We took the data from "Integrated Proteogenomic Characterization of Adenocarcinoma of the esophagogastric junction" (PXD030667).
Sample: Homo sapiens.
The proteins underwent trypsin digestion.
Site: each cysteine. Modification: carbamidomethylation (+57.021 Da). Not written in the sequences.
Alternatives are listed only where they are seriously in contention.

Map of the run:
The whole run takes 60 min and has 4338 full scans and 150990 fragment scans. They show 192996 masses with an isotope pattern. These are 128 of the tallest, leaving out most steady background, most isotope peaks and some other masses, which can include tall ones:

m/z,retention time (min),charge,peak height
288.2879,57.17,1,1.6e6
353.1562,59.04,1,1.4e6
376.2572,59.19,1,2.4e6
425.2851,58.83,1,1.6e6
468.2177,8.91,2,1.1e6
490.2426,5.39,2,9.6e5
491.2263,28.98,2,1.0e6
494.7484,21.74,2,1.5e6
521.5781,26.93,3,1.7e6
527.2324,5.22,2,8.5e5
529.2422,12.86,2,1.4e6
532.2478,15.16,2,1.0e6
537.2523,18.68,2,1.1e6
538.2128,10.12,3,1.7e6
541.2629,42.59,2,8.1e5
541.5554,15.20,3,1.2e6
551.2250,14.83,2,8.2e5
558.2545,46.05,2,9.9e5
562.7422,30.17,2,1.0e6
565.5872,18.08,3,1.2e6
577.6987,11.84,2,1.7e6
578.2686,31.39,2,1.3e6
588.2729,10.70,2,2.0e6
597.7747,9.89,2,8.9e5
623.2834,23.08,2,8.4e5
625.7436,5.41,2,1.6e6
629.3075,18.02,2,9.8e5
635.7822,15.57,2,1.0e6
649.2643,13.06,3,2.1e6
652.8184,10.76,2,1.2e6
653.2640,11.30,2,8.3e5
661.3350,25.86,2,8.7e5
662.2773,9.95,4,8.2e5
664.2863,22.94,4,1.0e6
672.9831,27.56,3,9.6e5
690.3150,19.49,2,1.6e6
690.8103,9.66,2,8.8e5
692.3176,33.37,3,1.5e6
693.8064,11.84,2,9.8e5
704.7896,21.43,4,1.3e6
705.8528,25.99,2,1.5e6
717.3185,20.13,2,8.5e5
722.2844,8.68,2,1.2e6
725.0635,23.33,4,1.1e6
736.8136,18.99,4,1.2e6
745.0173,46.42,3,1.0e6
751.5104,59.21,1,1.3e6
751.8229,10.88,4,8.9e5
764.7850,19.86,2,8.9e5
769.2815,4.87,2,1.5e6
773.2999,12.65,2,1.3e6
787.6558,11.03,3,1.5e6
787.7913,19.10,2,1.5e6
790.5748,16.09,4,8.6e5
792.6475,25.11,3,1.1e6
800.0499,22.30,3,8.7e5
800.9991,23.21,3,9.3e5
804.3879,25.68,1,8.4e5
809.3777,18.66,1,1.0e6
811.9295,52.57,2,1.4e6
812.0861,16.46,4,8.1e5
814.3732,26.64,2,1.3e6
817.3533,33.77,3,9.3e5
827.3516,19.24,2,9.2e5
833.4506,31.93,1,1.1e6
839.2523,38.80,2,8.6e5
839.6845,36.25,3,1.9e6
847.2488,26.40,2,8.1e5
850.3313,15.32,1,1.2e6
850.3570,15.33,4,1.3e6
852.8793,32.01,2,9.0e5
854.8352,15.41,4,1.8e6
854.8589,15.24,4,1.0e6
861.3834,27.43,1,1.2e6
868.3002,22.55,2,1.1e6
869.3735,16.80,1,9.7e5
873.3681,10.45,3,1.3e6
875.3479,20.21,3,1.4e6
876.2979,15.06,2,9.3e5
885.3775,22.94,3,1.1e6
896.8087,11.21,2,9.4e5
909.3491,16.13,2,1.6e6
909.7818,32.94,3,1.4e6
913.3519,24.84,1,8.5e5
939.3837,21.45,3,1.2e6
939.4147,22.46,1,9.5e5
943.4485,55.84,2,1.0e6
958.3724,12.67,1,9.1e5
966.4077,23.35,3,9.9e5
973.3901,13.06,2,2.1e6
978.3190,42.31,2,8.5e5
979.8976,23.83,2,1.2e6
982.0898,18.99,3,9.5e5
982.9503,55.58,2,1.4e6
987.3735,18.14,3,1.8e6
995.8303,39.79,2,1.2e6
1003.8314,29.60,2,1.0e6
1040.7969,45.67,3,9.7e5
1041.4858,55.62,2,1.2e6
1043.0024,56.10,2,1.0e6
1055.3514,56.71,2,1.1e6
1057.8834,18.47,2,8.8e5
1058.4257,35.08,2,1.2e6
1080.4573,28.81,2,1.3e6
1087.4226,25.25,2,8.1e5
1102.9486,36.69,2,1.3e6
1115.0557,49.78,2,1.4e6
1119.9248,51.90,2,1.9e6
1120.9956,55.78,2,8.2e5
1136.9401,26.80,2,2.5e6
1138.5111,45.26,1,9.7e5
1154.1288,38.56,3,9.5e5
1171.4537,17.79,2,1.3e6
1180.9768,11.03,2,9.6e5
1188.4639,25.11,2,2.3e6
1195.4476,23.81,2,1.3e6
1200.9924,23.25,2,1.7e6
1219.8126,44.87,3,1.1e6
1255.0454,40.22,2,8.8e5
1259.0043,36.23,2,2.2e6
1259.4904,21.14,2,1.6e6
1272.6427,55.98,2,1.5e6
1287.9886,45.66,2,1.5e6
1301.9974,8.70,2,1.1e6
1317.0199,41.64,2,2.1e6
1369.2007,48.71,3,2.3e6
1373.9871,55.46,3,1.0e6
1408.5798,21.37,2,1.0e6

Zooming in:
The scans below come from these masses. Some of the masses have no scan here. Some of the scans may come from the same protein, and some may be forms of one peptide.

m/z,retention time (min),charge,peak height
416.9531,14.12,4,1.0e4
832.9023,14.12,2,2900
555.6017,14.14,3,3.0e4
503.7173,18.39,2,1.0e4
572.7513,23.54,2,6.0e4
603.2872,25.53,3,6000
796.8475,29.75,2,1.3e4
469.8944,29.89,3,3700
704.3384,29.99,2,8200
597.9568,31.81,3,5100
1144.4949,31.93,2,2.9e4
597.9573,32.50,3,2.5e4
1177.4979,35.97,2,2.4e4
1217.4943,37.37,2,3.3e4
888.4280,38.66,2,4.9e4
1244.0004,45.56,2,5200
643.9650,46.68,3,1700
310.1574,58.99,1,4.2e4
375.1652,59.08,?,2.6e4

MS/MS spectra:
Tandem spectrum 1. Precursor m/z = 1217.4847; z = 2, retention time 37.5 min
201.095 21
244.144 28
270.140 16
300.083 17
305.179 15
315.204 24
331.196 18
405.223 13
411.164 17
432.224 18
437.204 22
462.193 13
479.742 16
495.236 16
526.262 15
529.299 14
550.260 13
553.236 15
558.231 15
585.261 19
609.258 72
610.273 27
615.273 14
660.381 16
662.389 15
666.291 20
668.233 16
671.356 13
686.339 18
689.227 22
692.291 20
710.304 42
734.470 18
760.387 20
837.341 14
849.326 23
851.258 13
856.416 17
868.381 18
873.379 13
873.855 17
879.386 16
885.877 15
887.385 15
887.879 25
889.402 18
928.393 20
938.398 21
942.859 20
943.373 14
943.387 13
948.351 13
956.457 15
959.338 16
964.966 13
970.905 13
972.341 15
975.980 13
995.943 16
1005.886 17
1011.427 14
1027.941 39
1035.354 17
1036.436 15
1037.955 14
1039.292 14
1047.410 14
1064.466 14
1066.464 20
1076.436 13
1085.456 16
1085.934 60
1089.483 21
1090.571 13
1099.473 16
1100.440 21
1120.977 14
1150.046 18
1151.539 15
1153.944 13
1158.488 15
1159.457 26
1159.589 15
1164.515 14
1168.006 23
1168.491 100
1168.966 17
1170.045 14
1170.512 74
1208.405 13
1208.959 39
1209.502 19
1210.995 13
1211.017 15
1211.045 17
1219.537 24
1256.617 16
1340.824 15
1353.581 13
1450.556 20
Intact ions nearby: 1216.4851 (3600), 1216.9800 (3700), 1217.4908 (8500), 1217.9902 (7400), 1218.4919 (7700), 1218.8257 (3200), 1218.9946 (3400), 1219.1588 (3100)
Labelled peaks: {"411.164": "y3 +S[+79.9663]PK", "609.258": "y5 +PT", "710.304": "y6 +T", "873.379": "y7 +Y", "1099.473": "y9 +PE", "1450.556": "y12 +PSS[+79.9663]", "942.859": "y16++", "1085.456": "y19++ +PTS", "550.260": "b5", "692.291": "y6-H2O", "1036.436": "y19-H3PO4++", "1076.436": "y19-H2O++", "879.386": "b8-H2O", "1168.491": "prec-H3PO4++", "1208.959": "prec-NH3++"}
Candidate peptides:
- YTPTSPSYSPSS[+79.9663]PEYTPTS[+79.9663]PK [0.40]
- YTPTSPSYSPSS[+79.9663]PEYT[+79.9663]PTSPK [0.20]
- YTPTSPSYSPSS[+79.9663]PEYTPT[+79.9663]SPK [0.10]
- YTPTSPSYSPS[+79.9663]SPEYTPTS[+79.9663]PK [0.05]
- other [0.25]
Same sequence; the site is what is uncertain.

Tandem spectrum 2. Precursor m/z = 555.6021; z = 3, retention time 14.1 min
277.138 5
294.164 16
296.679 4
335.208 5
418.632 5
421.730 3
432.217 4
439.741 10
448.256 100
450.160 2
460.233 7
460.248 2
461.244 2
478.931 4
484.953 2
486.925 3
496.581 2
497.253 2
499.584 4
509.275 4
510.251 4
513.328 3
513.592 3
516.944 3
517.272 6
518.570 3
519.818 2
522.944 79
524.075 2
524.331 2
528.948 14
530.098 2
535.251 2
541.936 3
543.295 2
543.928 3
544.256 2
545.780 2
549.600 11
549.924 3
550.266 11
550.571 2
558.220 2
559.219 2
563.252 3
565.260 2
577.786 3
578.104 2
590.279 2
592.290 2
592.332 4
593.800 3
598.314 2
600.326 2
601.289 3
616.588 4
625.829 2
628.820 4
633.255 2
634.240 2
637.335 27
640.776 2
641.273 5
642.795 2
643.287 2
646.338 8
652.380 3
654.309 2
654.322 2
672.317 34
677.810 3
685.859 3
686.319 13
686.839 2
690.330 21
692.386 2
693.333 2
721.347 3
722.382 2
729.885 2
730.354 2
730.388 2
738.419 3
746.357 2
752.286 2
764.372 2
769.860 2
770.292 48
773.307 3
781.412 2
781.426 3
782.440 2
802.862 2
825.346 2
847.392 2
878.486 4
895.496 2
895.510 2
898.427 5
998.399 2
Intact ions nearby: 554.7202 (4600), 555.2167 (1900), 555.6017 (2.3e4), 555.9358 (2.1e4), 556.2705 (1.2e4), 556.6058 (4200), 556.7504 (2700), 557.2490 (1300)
Labelled peaks: {"335.208": "y5++", "895.510": "y7 +PE", "448.256": "y7++", "686.319": "y11++", "764.372": "y12++ +R", "294.164": "b2 +HR", "558.220": "b4 +PS[+79.9663]", "770.292": "b6 +PD", "640.776": "b10++", "524.331": "y4-NH3", "652.380": "y5-NH3", "781.426": "y6-NH3", "878.486": "y7-NH3", "439.741": "y7-NH3++", "497.253": "y8-NH3++", "545.780": "y9-NH3++", "637.335": "y11-H3PO4++", "677.810": "y11-NH3++", "277.138": "b2-NH3", "460.233": "b4-H3PO4", "672.317": "b6-H3PO4", "752.286": "b6-H2O", "522.944": "prec-H3PO4+++", "549.600": "prec-H2O+++", "549.924": "prec-NH3+++"}
Candidate peptides:
- HRPS[+79.9663]PDPEQRPLR [0.99]

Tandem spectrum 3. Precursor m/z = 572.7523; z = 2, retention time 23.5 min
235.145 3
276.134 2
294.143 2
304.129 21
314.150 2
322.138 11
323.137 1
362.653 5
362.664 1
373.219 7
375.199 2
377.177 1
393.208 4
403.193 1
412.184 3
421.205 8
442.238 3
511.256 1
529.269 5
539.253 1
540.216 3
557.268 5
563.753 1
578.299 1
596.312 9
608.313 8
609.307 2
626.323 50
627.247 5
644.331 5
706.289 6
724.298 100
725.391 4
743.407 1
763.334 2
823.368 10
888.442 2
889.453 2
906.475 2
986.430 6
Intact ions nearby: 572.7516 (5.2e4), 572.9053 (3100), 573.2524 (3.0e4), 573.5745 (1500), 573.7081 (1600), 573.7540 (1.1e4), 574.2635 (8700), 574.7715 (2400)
Labelled peaks: {"373.219": "y3 +PTR", "540.216": "y4 +S[+79.9663]", "627.247": "y5 +S", "724.298": "y6 +P", "362.653": "y6++", "823.368": "y7 +V", "412.184": "y7++", "986.430": "y8 +Y", "322.138": "b3 +GTY", "421.205": "b4 +V", "442.238": "y4-H3PO4", "529.269": "y5-H3PO4", "626.323": "y6-H3PO4", "706.289": "y6-H2O", "725.391": "y7-H3PO4", "304.129": "b3-H2O", "403.193": "b4-H2O", "294.143": "a3", "563.753": "prec-H2O++"}
Candidate peptides:
- GTYVPSS[+79.9663]PTR [0.98]

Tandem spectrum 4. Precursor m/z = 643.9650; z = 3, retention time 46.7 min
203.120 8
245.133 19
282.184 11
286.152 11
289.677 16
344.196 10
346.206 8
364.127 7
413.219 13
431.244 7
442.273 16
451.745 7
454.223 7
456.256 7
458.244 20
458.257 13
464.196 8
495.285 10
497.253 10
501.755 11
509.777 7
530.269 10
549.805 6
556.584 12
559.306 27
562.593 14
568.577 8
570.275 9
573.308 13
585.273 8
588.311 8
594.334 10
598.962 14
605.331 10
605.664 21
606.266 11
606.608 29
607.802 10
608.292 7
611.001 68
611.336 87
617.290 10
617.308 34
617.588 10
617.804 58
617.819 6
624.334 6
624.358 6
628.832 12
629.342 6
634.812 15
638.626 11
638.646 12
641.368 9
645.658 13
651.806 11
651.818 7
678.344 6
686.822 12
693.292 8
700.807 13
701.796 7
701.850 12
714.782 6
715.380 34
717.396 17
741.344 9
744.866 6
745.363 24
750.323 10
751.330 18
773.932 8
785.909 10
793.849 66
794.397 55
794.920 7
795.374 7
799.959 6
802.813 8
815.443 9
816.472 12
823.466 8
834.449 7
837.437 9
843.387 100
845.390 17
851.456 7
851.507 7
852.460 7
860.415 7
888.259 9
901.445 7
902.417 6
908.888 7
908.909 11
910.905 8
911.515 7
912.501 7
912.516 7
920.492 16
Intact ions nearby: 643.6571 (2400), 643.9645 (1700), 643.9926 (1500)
Labelled peaks: {"442.273": "y4", "573.308": "y5 +M", "617.308": "y11++", "700.807": "y12++ +S[+79.9663]", "793.849": "y14++ +SV", "843.387": "y15++ +V", "562.593": "y15+++", "908.909": "y16++ +M", "245.133": "b2 +IM", "344.196": "b3 +V", "608.292": "y11-H2O++", "651.818": "y12-H3PO4++", "741.344": "y13-H2O++", "744.866": "y14-H3PO4++", "794.397": "y15-H3PO4++", "413.219": "b4-H2O", "364.127": "int(VS[+79.9663]P)"}
Candidate peptides:
- IMVSVS[+79.9663]PPEEHAMPIGR [0.80]
- other [0.20]

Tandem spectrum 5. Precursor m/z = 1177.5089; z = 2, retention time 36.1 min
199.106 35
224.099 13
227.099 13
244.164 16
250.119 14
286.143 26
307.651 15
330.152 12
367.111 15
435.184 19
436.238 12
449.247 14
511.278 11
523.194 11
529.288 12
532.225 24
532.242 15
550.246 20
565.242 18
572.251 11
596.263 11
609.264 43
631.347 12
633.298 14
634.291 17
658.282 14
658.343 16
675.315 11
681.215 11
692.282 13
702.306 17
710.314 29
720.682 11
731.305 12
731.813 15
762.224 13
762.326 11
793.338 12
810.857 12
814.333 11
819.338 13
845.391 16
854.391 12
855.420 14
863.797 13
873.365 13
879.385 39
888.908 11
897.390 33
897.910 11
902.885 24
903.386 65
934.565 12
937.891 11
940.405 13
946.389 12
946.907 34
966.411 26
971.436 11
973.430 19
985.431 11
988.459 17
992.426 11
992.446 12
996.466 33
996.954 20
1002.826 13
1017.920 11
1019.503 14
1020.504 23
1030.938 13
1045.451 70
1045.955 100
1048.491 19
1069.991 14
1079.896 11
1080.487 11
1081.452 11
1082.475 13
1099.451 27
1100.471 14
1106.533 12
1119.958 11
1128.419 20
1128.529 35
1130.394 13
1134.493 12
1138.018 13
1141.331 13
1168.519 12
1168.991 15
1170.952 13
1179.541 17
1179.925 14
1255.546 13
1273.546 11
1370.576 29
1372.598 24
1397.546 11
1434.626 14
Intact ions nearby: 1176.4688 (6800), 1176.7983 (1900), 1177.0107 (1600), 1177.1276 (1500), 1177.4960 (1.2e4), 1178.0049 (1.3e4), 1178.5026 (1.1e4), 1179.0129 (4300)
Labelled peaks: {"244.164": "y2 +PK", "609.264": "y5 +PTS[+79.9663]", "710.314": "y6 +T", "873.365": "y7 +Y", "1099.451": "y9 +PE", "1273.546": "y11 +SS", "1370.576": "y12 +P", "810.857": "y14++ +YS", "902.885": "y16++ +PS", "946.389": "y17++ +S", "1045.451": "y19++ +PT", "550.246": "b5", "897.390": "b8 +PSY", "1168.519": "b11 +SPS", "1255.546": "b12 +S", "511.278": "y5-H3PO4", "1081.452": "y9-H2O", "937.891": "y17-NH3++", "996.466": "y19-H3PO4++", "532.242": "b5-H2O", "879.385": "b8-H2O", "966.411": "b9-H2O", "1128.529": "prec-H3PO4++", "1168.991": "prec-NH3++", "435.184": "int(SPSY)", "1045.955": "y19++ iso1"}
Candidate peptides:
- YTPTSPSYSPSSPEYTPTS[+79.9663]PK [0.90]
- YTPTSPSYSPSSPEYTPT[+79.9663]SPK [0.05]
Same sequence; the site is what is uncertain.

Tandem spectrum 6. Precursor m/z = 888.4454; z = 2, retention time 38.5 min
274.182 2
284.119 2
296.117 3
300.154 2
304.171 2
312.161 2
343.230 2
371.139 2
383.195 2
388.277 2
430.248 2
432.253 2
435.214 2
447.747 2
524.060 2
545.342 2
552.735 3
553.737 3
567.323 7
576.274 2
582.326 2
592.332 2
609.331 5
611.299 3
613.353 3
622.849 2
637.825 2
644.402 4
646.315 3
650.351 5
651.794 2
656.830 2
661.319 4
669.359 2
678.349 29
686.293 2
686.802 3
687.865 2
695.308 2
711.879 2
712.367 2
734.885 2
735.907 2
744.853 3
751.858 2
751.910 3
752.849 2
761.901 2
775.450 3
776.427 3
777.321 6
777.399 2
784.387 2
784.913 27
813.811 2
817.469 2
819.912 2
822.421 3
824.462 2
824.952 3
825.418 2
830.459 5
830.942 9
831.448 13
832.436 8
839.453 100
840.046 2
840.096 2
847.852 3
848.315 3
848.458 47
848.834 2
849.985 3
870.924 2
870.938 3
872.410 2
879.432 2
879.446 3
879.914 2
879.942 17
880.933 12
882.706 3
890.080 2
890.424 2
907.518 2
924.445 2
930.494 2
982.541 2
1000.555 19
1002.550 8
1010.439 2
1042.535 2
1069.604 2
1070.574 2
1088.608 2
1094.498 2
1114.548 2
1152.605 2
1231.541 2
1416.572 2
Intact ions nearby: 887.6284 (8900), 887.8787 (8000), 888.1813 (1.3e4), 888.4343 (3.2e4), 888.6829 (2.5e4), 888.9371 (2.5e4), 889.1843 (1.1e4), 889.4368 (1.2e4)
Labelled peaks: {"274.182": "y2 +VR", "545.342": "y5 +SAI", "644.402": "y6 +V", "775.450": "y7 +M", "1000.555": "y9 +PQ", "784.387": "y13++", "819.912": "y14++ +A", "609.331": "b5", "1231.541": "b10", "695.308": "b12++ +SA", "751.858": "b13++ +I", "982.541": "y9-H2O", "613.353": "y11-H3PO4++", "304.171": "b3-H2O", "435.214": "b4-H2O", "678.349": "b6-H3PO4", "646.315": "b12-H3PO4++", "686.293": "b12-H2O++", "686.802": "b12-NH3++", "839.453": "prec-H3PO4++", "879.432": "prec-H2O++", "879.942": "prec-NH3++"}
Candidate peptides:
- HAIMRS[+79.9663]PQMVSAIVR [0.99]

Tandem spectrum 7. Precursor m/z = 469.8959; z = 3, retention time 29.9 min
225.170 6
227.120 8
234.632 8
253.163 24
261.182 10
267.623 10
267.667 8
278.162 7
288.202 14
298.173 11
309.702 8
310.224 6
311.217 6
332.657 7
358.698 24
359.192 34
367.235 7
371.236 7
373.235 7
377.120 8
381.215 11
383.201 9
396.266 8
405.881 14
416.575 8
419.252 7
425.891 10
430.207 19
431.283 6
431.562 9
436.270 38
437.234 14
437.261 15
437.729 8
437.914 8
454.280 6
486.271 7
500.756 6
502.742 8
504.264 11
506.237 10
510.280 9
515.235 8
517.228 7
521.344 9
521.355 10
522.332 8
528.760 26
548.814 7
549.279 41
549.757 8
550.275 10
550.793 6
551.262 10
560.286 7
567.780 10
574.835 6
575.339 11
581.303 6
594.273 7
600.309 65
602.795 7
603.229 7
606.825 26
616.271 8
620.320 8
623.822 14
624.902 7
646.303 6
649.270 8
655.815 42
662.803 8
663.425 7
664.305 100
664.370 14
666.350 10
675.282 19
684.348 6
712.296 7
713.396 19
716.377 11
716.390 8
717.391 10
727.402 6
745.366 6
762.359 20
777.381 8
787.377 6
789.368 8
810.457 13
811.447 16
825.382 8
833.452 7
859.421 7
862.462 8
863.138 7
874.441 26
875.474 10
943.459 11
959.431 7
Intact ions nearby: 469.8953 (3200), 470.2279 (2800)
Labelled peaks: {"288.202": "y2 +IR", "549.279": "y4 +NM[+15.9949]", "664.305": "y5 +D", "332.657": "y5++", "777.381": "y6 +L", "874.441": "y7 +P", "437.729": "y7++", "655.815": "y10++ +LRS[+79.9663]", "267.623": "b4++", "430.207": "b7++ +PLD", "371.236": "y3-CH4SO", "600.309": "y5-CH4SO", "646.303": "y5-H2O", "713.396": "y6-CH4SO", "943.459": "y8-H3PO4", "606.825": "y10-H3PO4++", "436.270": "b4-H3PO4", "381.215": "b7-H3PO4++", "875.474": "b8-H3PO4", "437.234": "prec-H3PO4+++"}
Candidate peptides:
- PLRS[+79.9663]PLDNM[+15.9949]IR [0.99]

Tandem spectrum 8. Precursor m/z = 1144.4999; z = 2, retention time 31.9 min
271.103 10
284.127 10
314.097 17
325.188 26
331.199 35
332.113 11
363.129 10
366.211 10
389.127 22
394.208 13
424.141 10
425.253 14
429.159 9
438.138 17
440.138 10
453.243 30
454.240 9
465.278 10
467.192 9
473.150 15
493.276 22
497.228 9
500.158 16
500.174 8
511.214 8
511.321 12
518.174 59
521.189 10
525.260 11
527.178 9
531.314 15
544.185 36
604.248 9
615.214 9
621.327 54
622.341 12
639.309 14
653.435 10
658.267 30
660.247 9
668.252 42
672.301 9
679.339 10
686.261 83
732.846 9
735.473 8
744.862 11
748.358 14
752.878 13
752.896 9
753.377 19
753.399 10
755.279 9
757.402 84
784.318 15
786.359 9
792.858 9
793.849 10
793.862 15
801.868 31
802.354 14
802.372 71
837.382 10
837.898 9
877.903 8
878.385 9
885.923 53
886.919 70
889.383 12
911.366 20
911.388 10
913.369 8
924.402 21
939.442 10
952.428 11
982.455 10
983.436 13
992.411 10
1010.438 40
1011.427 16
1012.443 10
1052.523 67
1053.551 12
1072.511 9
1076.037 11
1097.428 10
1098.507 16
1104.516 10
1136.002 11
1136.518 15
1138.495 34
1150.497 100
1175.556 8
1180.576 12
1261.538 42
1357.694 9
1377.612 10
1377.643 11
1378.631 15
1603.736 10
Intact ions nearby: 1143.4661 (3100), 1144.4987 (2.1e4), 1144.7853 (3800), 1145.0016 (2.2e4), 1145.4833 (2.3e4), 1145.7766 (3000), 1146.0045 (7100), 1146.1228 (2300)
Labelled peaks: nothing assigned
Candidate peptides: unknown

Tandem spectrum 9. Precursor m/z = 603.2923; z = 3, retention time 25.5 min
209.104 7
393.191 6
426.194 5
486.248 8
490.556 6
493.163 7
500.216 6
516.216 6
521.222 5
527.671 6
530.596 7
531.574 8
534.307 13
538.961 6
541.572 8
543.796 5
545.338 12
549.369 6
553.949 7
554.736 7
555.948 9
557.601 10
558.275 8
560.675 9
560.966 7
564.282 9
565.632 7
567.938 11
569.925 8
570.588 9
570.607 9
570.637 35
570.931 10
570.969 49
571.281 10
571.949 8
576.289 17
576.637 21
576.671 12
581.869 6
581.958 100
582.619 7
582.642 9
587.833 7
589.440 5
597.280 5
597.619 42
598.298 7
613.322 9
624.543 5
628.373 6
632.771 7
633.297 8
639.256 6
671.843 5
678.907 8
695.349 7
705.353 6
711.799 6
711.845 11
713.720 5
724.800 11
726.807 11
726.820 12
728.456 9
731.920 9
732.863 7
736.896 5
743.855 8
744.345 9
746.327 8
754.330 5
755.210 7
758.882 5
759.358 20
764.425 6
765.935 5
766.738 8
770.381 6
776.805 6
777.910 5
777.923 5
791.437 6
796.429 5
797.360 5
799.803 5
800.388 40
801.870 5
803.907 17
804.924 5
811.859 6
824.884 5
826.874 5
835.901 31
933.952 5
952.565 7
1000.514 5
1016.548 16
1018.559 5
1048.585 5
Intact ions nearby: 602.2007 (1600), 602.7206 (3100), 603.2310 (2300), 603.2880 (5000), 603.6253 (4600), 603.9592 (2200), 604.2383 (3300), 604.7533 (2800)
Compared with scan 6, the neutral mass is about 31.98 Da heavier. Shared peaks include that scan's y5. Moved by the same mass, divided by the ion's charge: that scan's y13++ to 800.388, y14++ to 835.901.
Labelled peaks: {"545.338": "y5", "791.437": "y7 +M[+15.9949]V", "1016.548": "y9 +PQ", "743.855": "y12++ +M[+15.9949]RS[+79.9663]", "800.388": "y13++ +I", "835.901": "y14++ +A", "209.104": "b2 +HA", "711.845": "y12-CH4SO++", "803.907": "y14-CH4SO++", "500.216": "b8-H2O++", "570.637": "prec-H3PO4+++", "581.958": "prec-CH4SO+++", "597.280": "prec-H2O+++", "597.619": "prec-NH3+++", "570.969": "prec-H3PO4+++ iso1"}
Candidate peptides:
- HAIM[+15.9949]RS[+79.9663]PQM[+15.9949]VSAIVR [0.90]

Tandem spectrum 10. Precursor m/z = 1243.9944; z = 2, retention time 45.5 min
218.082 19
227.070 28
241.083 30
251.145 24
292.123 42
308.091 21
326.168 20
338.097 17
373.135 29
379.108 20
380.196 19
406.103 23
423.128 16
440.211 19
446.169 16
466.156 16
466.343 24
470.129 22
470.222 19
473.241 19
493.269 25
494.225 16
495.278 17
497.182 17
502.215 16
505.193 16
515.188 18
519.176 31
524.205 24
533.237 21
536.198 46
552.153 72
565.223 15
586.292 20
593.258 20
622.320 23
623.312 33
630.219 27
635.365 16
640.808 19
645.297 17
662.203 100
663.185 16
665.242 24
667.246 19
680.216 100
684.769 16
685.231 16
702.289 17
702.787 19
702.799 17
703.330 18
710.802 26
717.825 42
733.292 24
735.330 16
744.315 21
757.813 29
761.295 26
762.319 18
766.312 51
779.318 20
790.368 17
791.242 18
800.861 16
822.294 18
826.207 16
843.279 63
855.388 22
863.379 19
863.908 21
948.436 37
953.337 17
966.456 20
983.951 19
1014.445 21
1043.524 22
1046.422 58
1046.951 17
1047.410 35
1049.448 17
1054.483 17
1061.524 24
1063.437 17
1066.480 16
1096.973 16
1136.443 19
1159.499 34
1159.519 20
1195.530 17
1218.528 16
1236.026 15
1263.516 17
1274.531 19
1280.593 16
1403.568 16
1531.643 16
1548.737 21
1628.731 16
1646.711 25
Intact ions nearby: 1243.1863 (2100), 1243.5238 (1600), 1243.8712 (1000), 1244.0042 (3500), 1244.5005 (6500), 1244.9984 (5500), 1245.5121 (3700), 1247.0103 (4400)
Labelled peaks: {"308.091": "y2 +EC", "552.153": "y4 +ED", "680.216": "y5 +Q", "843.279": "y6 +Y", "380.196": "b3 +LEH", "493.269": "b4 +L", "622.320": "b5 +E", "1046.422": "b8 +S[+79.9663]QE", "1159.499": "b9 +L", "1274.531": "b10 +D", "1403.568": "b11 +E", "702.289": "b11++", "1531.643": "b12 +Q", "766.312": "b12++", "662.203": "y5-H2O", "663.185": "y5-NH3", "948.436": "b8-H3PO4", "1061.524": "b9-H3PO4", "757.813": "b12-NH3++", "855.388": "b14-H3PO4++", "983.951": "b16-H3PO4++", "373.135": "int(DEQ)", "536.198": "int(YQED)", "702.787": "b11++ iso1"}
Candidate peptides:
- LEHLES[+79.9663]QELDEQIYQEDEC [0.99]

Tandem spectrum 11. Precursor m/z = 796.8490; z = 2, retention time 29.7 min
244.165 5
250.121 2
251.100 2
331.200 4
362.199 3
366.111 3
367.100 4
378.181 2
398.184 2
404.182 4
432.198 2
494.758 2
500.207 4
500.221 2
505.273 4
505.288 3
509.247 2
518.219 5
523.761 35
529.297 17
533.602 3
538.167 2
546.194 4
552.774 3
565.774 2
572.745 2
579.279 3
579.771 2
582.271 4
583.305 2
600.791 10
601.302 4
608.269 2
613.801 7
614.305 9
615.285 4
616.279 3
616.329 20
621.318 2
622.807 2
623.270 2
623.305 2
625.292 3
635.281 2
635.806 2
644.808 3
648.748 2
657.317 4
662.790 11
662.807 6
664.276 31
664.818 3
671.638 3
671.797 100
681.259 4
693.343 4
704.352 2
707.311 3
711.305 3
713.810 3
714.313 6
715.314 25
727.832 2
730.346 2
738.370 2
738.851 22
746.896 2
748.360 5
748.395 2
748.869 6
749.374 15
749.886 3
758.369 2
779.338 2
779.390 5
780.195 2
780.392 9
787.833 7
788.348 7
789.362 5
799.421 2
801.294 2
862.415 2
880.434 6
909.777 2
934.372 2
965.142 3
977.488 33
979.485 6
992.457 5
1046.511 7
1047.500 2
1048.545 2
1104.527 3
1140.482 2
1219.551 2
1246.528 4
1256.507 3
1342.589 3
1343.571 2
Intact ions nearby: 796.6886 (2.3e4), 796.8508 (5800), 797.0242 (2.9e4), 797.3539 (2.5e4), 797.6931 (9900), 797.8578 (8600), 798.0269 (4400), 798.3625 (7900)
Labelled peaks: {"244.165": "y2 +PK", "331.200": "y3 +S", "529.297": "y5 +PT", "616.329": "y6 +S", "779.390": "y7 +Y", "880.434": "y8 +T", "977.488": "y9 +P", "572.745": "y10++ +S[+79.9663]", "623.270": "y11++ +T", "1342.589": "y12 +P", "671.797": "y12++", "715.314": "y13++ +S", "251.100": "b2 +YS", "1046.511": "y10-H3PO4", "523.761": "y10-H3PO4++", "622.807": "y12-H3PO4++", "662.790": "y12-H2O++", "518.219": "b5-H3PO4", "787.833": "prec-H2O++", "623.305": "y12-H3PO4++ iso1"}
Candidate peptides:
- YSPTS[+79.9663]PTYSPTSPK [0.99]

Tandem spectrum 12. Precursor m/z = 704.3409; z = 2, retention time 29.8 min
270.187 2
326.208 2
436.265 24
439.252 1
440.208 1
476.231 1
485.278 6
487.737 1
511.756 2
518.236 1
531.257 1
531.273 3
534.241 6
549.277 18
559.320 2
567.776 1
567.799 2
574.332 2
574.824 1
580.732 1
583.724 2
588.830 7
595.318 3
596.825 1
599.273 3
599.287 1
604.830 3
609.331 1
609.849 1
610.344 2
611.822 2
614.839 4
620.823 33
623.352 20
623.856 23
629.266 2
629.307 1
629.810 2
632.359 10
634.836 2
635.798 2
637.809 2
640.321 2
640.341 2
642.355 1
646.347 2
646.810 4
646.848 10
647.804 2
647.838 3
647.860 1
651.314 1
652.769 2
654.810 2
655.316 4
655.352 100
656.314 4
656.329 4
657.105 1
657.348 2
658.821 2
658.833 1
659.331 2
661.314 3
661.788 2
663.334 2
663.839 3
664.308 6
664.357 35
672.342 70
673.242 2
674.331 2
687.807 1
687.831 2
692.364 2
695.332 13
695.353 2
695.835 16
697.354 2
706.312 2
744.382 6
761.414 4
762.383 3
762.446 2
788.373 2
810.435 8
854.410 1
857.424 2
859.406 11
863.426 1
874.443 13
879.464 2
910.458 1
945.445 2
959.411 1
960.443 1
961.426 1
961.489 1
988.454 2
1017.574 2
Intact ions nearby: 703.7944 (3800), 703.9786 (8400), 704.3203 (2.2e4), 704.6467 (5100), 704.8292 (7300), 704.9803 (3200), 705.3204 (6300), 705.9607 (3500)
The same neutral mass as scan 7, in a different charge state and at about the same time. The peaks in common include that scan's y4, y5 and y7.
Labelled peaks: {"549.277": "y4", "664.308": "y5 +D", "874.443": "y7 +PL", "599.273": "y9++ +RS[+79.9663]", "534.241": "b4", "744.382": "b6 +PL", "859.406": "b7 +D", "531.273": "y4-H2O", "857.424": "y7-NH3", "646.810": "y10-H2O++", "436.265": "b4-H3PO4", "511.756": "b9-H3PO4++", "655.352": "prec-H3PO4++", "672.342": "prec-CH4SO++", "695.332": "prec-H2O++", "695.835": "prec-NH3++"}
Candidate peptides:
- PLRS[+79.9663]PLDNM[+15.9949]IR [0.99]

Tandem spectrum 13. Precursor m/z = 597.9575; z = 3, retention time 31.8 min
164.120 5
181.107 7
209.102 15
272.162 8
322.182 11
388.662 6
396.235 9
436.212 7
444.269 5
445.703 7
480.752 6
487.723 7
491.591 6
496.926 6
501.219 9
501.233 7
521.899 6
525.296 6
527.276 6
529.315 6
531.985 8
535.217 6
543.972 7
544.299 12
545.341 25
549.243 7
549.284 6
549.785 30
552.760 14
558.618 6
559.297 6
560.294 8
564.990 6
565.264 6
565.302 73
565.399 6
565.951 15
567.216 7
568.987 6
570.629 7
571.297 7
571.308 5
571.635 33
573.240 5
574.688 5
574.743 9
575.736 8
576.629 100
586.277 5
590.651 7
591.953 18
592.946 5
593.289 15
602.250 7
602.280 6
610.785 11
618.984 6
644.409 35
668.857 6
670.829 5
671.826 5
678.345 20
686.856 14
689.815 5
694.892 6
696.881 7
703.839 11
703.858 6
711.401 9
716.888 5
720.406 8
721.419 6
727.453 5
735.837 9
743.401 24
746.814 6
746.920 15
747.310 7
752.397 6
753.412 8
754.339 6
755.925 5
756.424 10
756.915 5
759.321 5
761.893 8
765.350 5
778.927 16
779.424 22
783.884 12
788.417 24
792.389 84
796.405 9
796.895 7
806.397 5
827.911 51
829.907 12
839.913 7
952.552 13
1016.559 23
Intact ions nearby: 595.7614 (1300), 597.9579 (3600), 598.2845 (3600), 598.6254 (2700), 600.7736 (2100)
Compared with scan 9, this peptide measures about 16.00 Da lighter. The peaks in common include scan 9's b2, y5 and y9. Shifted by that mass, divided by the ion's charge: that scan's y13++ to 792.389, y14++ to 827.911.
Labelled peaks: {"545.341": "y5", "644.409": "y6 +V", "1016.559": "y9 +PQM[+15.9949]", "792.389": "y13++", "827.911": "y14++ +A", "209.102": "b2 +HA", "322.182": "b3 +I", "388.662": "b6++ +MRS[+79.9663]", "501.219": "b8++ +PQ", "574.743": "b9++ +M[+15.9949]", "952.552": "y9-CH4SO", "686.856": "y12-H3PO4++", "743.401": "y13-H3PO4++", "783.884": "y13-NH3++", "778.927": "y14-H3PO4++", "678.345": "b6-H3PO4", "181.107": "a2", "565.302": "prec-H3PO4+++", "576.629": "prec-CH4SO+++", "591.953": "prec-H2O+++", "272.162": "int(SAI)", "779.424": "y14-H3PO4++ iso1"}
Candidate peptides:
- HAIMRS[+79.9663]PQM[+15.9949]VSAIVR [0.99]

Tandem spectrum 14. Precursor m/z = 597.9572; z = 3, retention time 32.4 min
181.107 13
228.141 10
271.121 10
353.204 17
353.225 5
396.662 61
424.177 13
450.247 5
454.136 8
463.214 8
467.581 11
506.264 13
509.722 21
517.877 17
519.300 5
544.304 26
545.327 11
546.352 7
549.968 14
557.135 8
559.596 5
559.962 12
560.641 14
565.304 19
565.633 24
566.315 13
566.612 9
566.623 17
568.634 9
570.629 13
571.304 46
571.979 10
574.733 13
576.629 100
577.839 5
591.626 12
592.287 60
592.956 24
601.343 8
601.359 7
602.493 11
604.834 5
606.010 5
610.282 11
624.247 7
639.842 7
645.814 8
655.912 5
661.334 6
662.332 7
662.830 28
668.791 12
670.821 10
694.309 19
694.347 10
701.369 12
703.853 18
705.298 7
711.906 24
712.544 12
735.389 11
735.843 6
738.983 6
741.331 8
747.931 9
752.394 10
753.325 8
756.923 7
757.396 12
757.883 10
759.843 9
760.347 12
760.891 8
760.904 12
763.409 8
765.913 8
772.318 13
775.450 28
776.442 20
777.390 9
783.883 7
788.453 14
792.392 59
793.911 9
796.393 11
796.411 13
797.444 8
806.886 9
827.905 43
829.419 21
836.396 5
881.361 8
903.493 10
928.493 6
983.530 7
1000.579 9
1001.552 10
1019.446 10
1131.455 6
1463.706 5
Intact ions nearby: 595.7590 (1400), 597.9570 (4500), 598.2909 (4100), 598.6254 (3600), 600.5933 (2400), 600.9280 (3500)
The same precursor as scan 13. A modification may sit on another residue here, which would move the fragments between the two sites. The peaks in common include scan 13's b9++, y5, y13++ and y14++.
Labelled peaks: {"545.327": "y5", "775.450": "y7 +MV", "903.493": "y8 +Q", "1000.579": "y9 +P", "662.332": "y11++ +RS[+79.9663]", "735.843": "y12++ +M[+15.9949]", "792.392": "y13++ +I", "827.905": "y14++ +A", "396.662": "b6++", "574.733": "b9++ +PQM", "759.843": "b13++", "983.530": "y9-NH3", "783.883": "y13-NH3++", "694.347": "b6-H3PO4", "1131.455": "b9-NH3", "694.309": "b12-H2O++", "181.107": "a2", "565.304": "prec-H3PO4+++", "576.629": "prec-CH4SO+++", "592.287": "prec-NH3+++", "565.633": "prec-H3PO4+++ iso1", "760.347": "b13++ iso1"}
Candidate peptides:
- HAIM[+15.9949]RS[+79.9663]PQMVSAIVR [0.99]

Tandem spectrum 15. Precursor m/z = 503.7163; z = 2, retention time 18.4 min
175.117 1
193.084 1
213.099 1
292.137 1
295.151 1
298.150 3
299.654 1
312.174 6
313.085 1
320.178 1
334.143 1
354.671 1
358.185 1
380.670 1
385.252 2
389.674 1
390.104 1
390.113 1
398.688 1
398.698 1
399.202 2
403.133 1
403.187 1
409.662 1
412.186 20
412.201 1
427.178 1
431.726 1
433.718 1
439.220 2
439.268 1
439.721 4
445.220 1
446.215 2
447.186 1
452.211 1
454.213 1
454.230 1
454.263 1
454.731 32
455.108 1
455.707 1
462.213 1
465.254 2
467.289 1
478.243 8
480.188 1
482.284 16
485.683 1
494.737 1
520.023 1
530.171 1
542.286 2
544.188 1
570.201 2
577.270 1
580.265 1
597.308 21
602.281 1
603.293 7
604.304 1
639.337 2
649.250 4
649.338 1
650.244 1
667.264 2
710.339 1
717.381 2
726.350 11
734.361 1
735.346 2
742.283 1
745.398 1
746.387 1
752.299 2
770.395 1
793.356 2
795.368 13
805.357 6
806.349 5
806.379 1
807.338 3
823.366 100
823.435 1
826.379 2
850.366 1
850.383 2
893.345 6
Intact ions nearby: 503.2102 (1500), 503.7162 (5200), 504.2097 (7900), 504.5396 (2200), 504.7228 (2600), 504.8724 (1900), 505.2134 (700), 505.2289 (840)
Labelled peaks: {"175.117": "y1 +R", "312.174": "y2 +H", "482.284": "y4 +GL", "597.308": "y5 +D", "726.350": "y6 +E", "893.345": "y7 +S[+79.9663]", "447.186": "y7++", "295.151": "y2-NH3", "465.254": "y4-NH3", "354.671": "y6-H2O++", "795.368": "y7-H3PO4", "427.178": "b4-H3PO4", "734.361": "b7-H3PO4", "454.731": "prec-H3PO4++"}
Candidate peptides:
- LS[+79.9663]EDGLHR [0.99]

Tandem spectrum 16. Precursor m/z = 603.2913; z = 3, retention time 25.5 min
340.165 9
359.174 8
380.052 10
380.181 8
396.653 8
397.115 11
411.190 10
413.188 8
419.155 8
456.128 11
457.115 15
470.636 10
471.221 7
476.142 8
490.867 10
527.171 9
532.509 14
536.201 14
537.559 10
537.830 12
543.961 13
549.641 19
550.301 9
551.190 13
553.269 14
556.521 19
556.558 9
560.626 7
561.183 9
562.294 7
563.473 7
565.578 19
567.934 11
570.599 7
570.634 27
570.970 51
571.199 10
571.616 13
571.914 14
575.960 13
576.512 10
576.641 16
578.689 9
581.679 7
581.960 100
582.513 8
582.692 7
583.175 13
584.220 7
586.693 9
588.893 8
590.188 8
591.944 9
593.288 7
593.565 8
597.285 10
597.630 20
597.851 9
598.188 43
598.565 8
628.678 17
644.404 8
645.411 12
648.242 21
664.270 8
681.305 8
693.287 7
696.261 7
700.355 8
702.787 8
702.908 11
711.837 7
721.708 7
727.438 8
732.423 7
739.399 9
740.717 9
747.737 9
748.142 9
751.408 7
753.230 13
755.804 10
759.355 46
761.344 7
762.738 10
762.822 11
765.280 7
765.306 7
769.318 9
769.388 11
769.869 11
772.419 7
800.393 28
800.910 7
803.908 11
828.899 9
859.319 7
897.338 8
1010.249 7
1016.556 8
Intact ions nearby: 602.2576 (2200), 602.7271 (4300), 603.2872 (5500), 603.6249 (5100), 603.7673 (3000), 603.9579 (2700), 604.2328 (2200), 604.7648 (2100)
Relative to scan 13, the neutral mass is about 16.00 Da heavier. Recurring here: that scan's y6 and y9. Moved by the same mass, divided by the ion's charge: scan 13's y13++ to 800.393.
Labelled peaks: {"644.404": "y6", "1016.556": "y9 +PQM[+15.9949]", "800.393": "y13++", "751.408": "y13-H3PO4++", "702.787": "b12-NH3++", "570.634": "prec-H3PO4+++", "581.960": "prec-CH4SO+++", "597.285": "prec-H2O+++", "597.630": "prec-NH3+++", "570.970": "prec-H3PO4+++ iso1"}
Candidate peptides:
- HAIM[+15.9949]RS[+79.9663]PQM[+15.9949]VSAIVR [0.55]
- other [0.45]

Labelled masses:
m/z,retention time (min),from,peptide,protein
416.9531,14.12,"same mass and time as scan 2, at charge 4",HRPS[+79.9663]PDPEQRPLR,ETV6
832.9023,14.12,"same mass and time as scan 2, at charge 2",HRPS[+79.9663]PDPEQRPLR,ETV6
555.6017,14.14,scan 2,HRPS[+79.9663]PDPEQRPLR,ETV6
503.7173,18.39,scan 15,LS[+79.9663]EDGLHR,ETV6
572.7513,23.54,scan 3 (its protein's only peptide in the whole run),GTYVPSS[+79.9663]PTR,WIPI2 (rests on one peptide)
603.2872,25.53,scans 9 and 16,HAIM[+15.9949]RS[+79.9663]PQM[+15.9949]VSAIVR,CTNNB1
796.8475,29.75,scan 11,YSPTS[+79.9663]PTYSPTSPK,POLR2A
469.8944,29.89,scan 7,PLRS[+79.9663]PLDNM[+15.9949]IR,ETV6
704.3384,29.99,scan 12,PLRS[+79.9663]PLDNM[+15.9949]IR,ETV6
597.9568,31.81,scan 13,HAIMRS[+79.9663]PQM[+15.9949]VSAIVR,CTNNB1
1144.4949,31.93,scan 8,unknown,-
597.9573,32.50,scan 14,HAIM[+15.9949]RS[+79.9663]PQMVSAIVR,CTNNB1
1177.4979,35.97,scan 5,YTPTSPSYSPSSPEYTPTS[+79.9663]PK (site uncertain),POLR2A
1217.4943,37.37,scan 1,YTPTSPSYSPSS[+79.9663]PEYTPTS[+79.9663]PK (only a guess),"POLR2A, if the peptide is right"
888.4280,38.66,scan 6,HAIMRS[+79.9663]PQMVSAIVR,CTNNB1
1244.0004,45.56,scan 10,LEHLES[+79.9663]QELDEQIYQEDEC,ETV6
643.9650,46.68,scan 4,IMVSVS[+79.9663]PPEEHAMPIGR (uncertain),"ETV6, if the peptide is right"
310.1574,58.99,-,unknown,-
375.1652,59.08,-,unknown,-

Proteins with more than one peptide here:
- Scans 2, 7, 10, 12 and 15: 4 peptides of Transcription factor ETV6 (ETV6, P41212). These scans cover residues 190-210, 292-299 and 434-452 of its 452 residues. Scan 4 may belong here too.
- Scans 5 and 11: 2 peptides of DNA-directed RNA polymerase II subunit RPB1 (POLR2A, P24928). These scans cover residues 1839-1859 and 1909-1922 of its 1970 residues. Scan 1 may belong here too.